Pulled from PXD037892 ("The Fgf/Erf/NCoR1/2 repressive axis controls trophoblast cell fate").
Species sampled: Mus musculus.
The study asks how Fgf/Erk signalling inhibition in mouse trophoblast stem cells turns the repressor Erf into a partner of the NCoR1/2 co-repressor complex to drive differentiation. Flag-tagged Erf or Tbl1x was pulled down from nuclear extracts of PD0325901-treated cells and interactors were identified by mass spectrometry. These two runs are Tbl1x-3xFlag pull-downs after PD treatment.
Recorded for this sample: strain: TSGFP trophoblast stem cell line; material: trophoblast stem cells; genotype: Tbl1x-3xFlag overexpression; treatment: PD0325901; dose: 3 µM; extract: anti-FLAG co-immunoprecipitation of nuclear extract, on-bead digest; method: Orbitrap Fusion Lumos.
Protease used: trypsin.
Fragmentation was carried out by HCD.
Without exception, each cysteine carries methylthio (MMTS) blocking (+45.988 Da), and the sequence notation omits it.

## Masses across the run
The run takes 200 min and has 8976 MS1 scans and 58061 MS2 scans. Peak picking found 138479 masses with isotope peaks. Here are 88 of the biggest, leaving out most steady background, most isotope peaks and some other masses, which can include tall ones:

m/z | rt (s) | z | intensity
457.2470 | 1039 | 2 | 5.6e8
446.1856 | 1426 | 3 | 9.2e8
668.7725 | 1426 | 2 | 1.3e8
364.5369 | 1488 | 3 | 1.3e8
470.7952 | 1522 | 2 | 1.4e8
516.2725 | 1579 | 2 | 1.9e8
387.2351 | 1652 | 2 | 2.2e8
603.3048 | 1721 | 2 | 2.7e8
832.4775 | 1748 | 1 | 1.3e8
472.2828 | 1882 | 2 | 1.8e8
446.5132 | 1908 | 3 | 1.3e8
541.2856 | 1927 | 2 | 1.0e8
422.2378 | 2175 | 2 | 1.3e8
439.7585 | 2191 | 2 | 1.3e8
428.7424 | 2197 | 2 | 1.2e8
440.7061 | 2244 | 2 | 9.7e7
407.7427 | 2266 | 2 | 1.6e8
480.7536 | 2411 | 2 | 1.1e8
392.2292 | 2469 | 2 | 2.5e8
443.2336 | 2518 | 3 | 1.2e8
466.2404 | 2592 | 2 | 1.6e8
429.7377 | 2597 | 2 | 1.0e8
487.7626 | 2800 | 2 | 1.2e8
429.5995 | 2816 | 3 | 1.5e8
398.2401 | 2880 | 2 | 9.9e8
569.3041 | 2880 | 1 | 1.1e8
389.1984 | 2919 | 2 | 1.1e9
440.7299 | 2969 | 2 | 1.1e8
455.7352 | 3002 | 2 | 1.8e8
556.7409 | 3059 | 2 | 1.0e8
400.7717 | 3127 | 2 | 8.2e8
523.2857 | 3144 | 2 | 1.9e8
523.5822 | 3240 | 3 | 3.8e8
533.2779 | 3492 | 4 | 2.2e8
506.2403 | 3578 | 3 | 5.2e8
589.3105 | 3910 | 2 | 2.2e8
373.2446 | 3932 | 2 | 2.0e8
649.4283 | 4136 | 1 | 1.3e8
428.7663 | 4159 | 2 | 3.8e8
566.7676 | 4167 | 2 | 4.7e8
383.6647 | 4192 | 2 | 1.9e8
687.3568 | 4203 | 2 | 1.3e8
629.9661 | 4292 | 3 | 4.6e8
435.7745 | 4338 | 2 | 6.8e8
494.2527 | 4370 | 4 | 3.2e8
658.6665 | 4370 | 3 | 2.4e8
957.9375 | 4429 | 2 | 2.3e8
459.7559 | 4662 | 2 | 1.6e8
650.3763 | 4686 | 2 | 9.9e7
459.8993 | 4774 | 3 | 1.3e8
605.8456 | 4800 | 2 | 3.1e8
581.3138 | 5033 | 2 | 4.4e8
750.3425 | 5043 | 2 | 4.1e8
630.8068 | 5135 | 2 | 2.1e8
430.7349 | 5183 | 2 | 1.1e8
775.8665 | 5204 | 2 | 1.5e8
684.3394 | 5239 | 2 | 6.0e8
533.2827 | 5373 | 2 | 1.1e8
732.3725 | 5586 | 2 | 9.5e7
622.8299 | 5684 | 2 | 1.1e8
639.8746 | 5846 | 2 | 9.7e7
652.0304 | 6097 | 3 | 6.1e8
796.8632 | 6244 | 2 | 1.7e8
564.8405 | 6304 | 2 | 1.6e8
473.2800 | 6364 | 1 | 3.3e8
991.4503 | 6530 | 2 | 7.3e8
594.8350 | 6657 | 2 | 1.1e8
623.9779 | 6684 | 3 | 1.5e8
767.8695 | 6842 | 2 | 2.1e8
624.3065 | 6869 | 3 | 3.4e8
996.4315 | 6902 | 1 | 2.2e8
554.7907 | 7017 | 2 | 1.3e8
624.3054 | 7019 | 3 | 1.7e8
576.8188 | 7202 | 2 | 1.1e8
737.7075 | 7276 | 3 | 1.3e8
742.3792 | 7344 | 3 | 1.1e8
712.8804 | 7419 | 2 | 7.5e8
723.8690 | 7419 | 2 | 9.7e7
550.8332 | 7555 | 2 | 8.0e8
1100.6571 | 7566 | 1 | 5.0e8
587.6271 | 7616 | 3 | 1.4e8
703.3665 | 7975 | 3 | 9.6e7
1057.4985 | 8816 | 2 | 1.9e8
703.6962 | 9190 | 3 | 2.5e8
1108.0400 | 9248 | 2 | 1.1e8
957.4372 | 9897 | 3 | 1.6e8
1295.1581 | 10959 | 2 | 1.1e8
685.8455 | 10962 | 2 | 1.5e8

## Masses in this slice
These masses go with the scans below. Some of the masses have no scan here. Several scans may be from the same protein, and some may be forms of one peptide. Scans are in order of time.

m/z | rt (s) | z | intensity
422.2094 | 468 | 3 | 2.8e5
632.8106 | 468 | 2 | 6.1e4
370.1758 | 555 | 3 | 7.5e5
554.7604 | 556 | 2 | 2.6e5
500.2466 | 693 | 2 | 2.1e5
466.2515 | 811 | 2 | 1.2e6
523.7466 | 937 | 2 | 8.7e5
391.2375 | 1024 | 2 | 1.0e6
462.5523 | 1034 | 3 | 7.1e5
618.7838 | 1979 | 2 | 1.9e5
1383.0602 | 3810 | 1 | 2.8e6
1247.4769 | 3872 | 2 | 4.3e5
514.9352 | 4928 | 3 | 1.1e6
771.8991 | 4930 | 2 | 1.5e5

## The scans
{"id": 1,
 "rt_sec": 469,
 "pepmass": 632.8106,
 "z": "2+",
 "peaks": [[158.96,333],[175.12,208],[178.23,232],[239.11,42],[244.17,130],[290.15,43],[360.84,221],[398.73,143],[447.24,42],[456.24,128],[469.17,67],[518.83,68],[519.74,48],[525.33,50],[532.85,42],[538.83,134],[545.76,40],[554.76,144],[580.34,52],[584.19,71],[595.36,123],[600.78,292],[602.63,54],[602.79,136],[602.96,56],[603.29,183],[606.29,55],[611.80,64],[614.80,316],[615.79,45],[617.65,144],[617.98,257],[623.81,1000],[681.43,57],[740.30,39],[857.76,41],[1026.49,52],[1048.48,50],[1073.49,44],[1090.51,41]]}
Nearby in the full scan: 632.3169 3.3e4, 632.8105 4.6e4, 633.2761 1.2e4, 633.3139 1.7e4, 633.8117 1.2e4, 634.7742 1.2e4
Candidate: HTDDDRPPRR
Reliability: confident, 99%
Protein: Eukaryotic translation initiation factor 3 subunit A (Eif3a, P23116)
What each peak is: y(1) 175.12; y(4) 525.33; y(5) 681.43; y(6)²⁺ 398.73; y(7)²⁺ 456.24; b(2) 239.11; b(4) 469.17; b(5) 584.19; b(9) 1090.51; b(9)²⁺ 545.76; y(7)-H2O²⁺ 447.24; p-H2O²⁺ 623.81

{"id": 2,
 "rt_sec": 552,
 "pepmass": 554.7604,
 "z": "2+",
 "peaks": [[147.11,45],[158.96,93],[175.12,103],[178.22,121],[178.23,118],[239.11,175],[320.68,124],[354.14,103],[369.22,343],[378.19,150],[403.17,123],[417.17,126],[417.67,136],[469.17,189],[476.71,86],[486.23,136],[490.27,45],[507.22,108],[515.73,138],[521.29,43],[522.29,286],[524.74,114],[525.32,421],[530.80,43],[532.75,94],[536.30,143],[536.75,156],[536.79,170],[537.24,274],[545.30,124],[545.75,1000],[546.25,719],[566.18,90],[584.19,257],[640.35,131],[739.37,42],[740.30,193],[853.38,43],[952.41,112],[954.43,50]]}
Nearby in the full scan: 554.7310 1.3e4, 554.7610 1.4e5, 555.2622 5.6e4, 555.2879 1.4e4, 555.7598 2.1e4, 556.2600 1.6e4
Compared with scan 1, this peptide measures about 156.10 Da lighter. Shared peaks include that scan's b(2), b(4), b(5) and y(1). Shifted by that mass, divided by the ion's charge: that scan's y(4) to 369.22 (y(3) here), y(5) to 525.32 (y(4) here), y(6)²⁺ to 320.68 (y(5)²⁺ here), y(7)²⁺ to 378.19 (y(6)²⁺ here).
Candidate: HTDDDRPPR
Reliability: confident, 99%
Protein: Eukaryotic translation initiation factor 3 subunit A (Eif3a, P23116)
What each peak is: y(1) 175.12; y(3) 369.22; y(4) 525.32; y(5) 640.35; y(5)²⁺ 320.68; y(6)²⁺ 378.19; y(8)²⁺ 486.23; b(2) 239.11; b(3) 354.14; b(4) 469.17; b(5) 584.19; b(6) 740.30; y(7)-NH3 853.38; y(8)-NH3 954.43; b(5)-H2O 566.18; p-H2O²⁺ 545.75; p-NH3²⁺ 546.25

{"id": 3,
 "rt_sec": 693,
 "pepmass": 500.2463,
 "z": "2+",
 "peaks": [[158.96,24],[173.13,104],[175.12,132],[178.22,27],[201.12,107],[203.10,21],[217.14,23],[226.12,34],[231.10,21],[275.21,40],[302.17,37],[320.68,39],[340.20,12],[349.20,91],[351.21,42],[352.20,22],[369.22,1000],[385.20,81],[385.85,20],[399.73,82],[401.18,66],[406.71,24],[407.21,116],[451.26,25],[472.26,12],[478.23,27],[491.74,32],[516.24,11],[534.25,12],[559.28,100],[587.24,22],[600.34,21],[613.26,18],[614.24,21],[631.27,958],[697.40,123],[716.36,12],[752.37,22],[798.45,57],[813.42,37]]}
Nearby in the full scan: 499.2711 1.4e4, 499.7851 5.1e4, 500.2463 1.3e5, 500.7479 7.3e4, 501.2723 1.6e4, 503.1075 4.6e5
Candidate: TEERDPPR
Reliability: confident, 99%
Protein: Eukaryotic translation initiation factor 3 subunit A (Eif3a, P23116)
What each peak is: y(1) 175.12; y(3) 369.22; y(5)²⁺ 320.68; y(6)²⁺ 385.20; b(2) 231.10; b(4) 516.24; b(5) 631.27; y(3)-H2O 351.21; y(3)-NH3 352.20; y(6)-NH3 752.37; b(5)-H2O 613.26; b(5)-NH3 614.24; a(2) 203.10; p-NH3²⁺ 491.74; internal ERD 401.18

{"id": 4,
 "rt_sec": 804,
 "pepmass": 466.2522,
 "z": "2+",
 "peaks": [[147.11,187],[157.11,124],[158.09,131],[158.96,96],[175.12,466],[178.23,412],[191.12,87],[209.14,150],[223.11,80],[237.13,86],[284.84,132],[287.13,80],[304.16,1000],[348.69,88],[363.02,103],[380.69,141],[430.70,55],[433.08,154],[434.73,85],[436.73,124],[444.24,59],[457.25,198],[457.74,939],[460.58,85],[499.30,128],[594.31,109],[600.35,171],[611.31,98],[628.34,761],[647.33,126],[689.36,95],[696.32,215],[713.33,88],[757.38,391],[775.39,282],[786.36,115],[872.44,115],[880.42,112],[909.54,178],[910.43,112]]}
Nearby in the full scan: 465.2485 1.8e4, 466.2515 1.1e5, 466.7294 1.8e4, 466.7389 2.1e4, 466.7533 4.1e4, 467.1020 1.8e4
Candidate: RQTIEER
Reliability: probable, 90%
Protein: Eukaryotic translation initiation factor 3 subunit A (Eif3a, P23116)
What each peak is: y(1) 175.12; y(2) 304.16; y(5) 647.33; y(6) 775.39; b(4) 499.30; b(5) 628.34; b(6) 757.38; y(1)-H2O 157.11; y(1)-NH3 158.09; y(2)-NH3 287.13; b(5)-NH3 611.31; a(5) 600.35; p-H2O²⁺ 457.25; p-NH3²⁺ 457.74

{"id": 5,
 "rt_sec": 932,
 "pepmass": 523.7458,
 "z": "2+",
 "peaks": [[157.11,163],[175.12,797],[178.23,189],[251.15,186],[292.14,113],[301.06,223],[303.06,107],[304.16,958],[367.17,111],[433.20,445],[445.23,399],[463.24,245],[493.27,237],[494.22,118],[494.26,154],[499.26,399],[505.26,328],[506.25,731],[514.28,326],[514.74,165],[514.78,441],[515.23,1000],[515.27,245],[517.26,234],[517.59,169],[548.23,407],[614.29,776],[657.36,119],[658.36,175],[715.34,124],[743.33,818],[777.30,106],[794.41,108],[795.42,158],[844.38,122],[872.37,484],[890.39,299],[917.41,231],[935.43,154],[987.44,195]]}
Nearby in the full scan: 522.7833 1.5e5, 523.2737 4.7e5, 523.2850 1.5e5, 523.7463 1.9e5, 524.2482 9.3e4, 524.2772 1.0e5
Candidate: RLGGDDEER
Reliability: confident, 99%
Protein: Eukaryotic translation initiation factor 3 subunit A (Eif3a, P23116)
What each peak is: y(1) 175.12; y(2) 304.16; y(3) 433.20; y(4) 548.23; y(7) 777.30; y(8) 890.39; b(5) 499.26; b(6) 614.29; b(7) 743.33; b(8) 872.37; y(1)-H2O 157.11; a(7) 715.34; a(8) 844.38; p-H2O²⁺ 514.74; p-NH3²⁺ 515.23

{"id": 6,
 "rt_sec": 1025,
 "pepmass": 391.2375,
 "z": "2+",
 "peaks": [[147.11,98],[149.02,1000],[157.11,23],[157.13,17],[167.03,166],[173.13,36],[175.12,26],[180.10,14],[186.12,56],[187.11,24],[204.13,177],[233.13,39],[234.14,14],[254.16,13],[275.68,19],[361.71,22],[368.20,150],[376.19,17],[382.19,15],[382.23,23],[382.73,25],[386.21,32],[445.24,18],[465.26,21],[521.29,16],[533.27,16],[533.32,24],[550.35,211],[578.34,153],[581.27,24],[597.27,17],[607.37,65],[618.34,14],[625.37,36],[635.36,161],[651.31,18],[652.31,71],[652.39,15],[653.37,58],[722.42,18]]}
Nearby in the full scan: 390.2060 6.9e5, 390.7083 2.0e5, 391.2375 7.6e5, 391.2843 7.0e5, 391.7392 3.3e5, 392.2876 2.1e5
Candidate: GRPGPLGK
Reliability: likely, 80%
Also possible: RGPGPLGK (unlikely, 15%)
Protein: Liprin-alpha 1 (Ppfia1, B8QI33), if the peptide is right
What each peak is (best match): y(1) 147.11; y(2) 204.13; b(4) 368.20; b(5) 465.26; b(5)²⁺ 233.13; b(6) 578.34; b(7) 635.36; y(2)-H2O 186.12; y(2)-NH3 187.11; b(7)-NH3 618.34; a(6) 550.35; a(7) 607.37; p-H2O²⁺ 382.23; p-NH3²⁺ 382.73

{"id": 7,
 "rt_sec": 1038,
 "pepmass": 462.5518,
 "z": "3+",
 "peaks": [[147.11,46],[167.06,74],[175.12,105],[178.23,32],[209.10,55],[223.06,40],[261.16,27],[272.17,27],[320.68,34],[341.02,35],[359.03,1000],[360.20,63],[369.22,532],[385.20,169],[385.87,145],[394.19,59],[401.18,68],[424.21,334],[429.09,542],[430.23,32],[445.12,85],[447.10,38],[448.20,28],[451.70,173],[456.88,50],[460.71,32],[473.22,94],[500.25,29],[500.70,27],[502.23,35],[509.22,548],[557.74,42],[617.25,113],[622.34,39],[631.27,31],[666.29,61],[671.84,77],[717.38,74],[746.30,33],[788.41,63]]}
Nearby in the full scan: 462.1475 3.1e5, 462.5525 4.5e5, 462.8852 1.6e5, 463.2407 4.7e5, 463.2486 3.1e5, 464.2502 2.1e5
Relative to scan 3, this peptide measures about 386.16 Da heavier. Recurring here: that scan's y(1), y(3), y(5)²⁺ and y(6)²⁺. Moved by the same mass: that scan's b(2) to 617.25 (b(5) here).
Candidate: DDRTEERDPPR
Reliability: confident, 99%
Protein: Eukaryotic translation initiation factor 3 subunit A (Eif3a, P23116)
What each peak is: y(1) 175.12; y(2) 272.17; y(3) 369.22; y(5)²⁺ 320.68; y(6)²⁺ 385.20; y(8)²⁺ 500.25; y(9)³⁺ 385.87; y(10)³⁺ 424.21; b(5) 617.25; b(6) 746.30; b(7)²⁺ 451.70; b(8)²⁺ 509.22; b(9)²⁺ 557.74; y(5)-H2O 622.34; b(8)-NH3²⁺ 500.70; p-NH3³⁺ 456.88; internal ERD 401.18; internal DRTE 502.23

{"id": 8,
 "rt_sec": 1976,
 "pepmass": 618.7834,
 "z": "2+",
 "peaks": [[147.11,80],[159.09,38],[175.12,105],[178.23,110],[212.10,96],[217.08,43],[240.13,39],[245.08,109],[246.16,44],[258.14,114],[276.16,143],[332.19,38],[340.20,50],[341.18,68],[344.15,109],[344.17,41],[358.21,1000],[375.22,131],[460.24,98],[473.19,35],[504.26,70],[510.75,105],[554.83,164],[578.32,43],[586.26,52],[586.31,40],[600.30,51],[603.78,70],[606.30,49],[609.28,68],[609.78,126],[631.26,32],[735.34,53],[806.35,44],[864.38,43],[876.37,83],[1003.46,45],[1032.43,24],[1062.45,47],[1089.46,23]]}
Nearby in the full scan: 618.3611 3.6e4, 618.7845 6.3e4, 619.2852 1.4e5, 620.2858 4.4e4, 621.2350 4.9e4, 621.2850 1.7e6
Candidate: SEREEASSWR
Reliability: confident, 99%
Protein: Eukaryotic translation initiation factor 3 subunit A (Eif3a, P23116)
What each peak is: y(1) 175.12; y(5) 606.30; y(6) 735.34; y(7) 864.38; y(8)²⁺ 510.75; b(2) 217.08; b(5) 631.26; b(8) 876.37; b(9) 1062.45; y(2)-NH3 344.17; y(8)-NH3 1003.46; p-H2O²⁺ 609.78; imm(W) 159.09

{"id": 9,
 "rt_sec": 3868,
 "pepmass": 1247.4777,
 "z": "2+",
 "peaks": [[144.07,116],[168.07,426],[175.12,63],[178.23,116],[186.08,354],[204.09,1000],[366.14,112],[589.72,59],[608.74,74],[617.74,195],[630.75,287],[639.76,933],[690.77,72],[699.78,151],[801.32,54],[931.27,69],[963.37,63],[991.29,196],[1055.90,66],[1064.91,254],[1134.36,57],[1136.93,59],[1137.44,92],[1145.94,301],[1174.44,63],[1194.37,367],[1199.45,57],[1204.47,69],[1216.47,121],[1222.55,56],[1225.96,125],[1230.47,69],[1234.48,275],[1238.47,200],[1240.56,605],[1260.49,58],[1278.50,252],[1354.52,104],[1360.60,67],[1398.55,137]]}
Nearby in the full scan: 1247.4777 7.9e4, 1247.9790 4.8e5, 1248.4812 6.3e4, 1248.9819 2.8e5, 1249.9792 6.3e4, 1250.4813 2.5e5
Candidate: unassigned

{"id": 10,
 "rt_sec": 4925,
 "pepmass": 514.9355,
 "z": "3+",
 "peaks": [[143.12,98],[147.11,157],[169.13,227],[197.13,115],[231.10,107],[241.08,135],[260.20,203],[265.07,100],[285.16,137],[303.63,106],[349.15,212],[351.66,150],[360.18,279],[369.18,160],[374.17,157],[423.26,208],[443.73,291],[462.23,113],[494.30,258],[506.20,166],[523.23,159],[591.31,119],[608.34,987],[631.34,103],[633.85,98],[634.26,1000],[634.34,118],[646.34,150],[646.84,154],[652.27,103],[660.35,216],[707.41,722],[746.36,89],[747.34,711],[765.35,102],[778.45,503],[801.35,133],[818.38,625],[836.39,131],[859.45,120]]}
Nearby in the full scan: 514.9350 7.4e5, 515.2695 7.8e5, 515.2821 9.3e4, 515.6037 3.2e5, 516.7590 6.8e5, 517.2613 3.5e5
Candidate: EEQHQLAVNAYLK
Reliability: confident, 99%
Protein: Eukaryotic translation initiation factor 3 subunit A (Eif3a, P23116)
What each peak is: y(1) 147.11; y(2) 260.20; y(3) 423.26; y(4) 494.30; y(5) 608.34; y(6) 707.41; y(7) 778.45; b(5) 652.27; b(6) 765.35; b(7) 836.39; y(5)-NH3 591.31; y(11)-NH3²⁺ 634.34; b(2)-H2O 241.08; b(4)-H2O 506.20; b(5)-H2O 634.26; b(6)-H2O 747.34; b(6)-H2O²⁺ 374.17; b(7)-H2O 818.38; a(2) 231.10; internal AVN 285.16; internal NAY 349.15; internal NAYL 462.23; internal EQHQ 523.23

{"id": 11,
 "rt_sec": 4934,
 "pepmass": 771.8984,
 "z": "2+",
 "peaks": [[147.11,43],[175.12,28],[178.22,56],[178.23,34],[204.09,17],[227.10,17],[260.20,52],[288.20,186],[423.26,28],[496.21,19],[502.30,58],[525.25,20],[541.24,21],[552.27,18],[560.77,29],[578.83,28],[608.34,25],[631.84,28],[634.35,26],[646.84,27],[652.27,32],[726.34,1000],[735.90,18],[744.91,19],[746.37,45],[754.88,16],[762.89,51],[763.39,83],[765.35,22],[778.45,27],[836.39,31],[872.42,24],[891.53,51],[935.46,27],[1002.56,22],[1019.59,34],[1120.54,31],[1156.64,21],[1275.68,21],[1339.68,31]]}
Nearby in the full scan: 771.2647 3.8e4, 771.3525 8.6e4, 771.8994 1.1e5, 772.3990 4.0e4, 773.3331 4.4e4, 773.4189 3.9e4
The same neutral mass as scan 10, at another charge and at about the same time. Recurring here: that scan's b(5), b(6), b(7), y(1), y(2), y(3), y(5) and y(7).
Candidate: EEQHQLAVNAYLK
Reliability: confident, 99%
Protein: Eukaryotic translation initiation factor 3 subunit A (Eif3a, P23116)
What each peak is: y(1) 147.11; y(2) 260.20; y(3) 423.26; y(5) 608.34; y(7) 778.45; y(8) 891.53; y(9) 1019.59; y(10) 1156.64; y(10)²⁺ 578.83; b(5) 652.27; b(6) 765.35; b(7) 836.39; b(8) 935.46; b(9)²⁺ 525.25; b(10) 1120.54; b(10)²⁺ 560.77; y(9)-NH3 1002.56; y(11)-NH3²⁺ 634.35; p-H2O²⁺ 762.89; p-H2O²⁺+i 763.39

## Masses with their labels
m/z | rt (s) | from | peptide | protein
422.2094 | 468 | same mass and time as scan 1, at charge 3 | HTDDDRPPRR | Eif3a
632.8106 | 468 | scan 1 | HTDDDRPPRR | Eif3a
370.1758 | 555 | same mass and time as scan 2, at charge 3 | HTDDDRPPR | Eif3a
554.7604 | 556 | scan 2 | HTDDDRPPR | Eif3a
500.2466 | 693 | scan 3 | TEERDPPR | Eif3a
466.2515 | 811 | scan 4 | RQTIEER | Eif3a
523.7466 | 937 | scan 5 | RLGGDDEER | Eif3a
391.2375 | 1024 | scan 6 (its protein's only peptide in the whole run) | GRPGPLGK (uncertain) | Ppfia1, if the peptide is right (rests on one peptide)
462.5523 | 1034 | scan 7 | DDRTEERDPPR | Eif3a
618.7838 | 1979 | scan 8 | SEREEASSWR | Eif3a
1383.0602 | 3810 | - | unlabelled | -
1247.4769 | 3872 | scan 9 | unlabelled | -
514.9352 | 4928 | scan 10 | EEQHQLAVNAYLK | Eif3a
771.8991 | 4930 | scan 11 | EEQHQLAVNAYLK | Eif3a

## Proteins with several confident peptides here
- Scans 1, 2, 3, 4, 5, 7, 8, 10 and 11: 8 peptides of Eukaryotic translation initiation factor 3 subunit A (Eif3a, P23116). These scans cover residues 547-559, 572-578, 938-946, 1011-1020, 1266-1275 and 1282-1292 of its 1344 residues.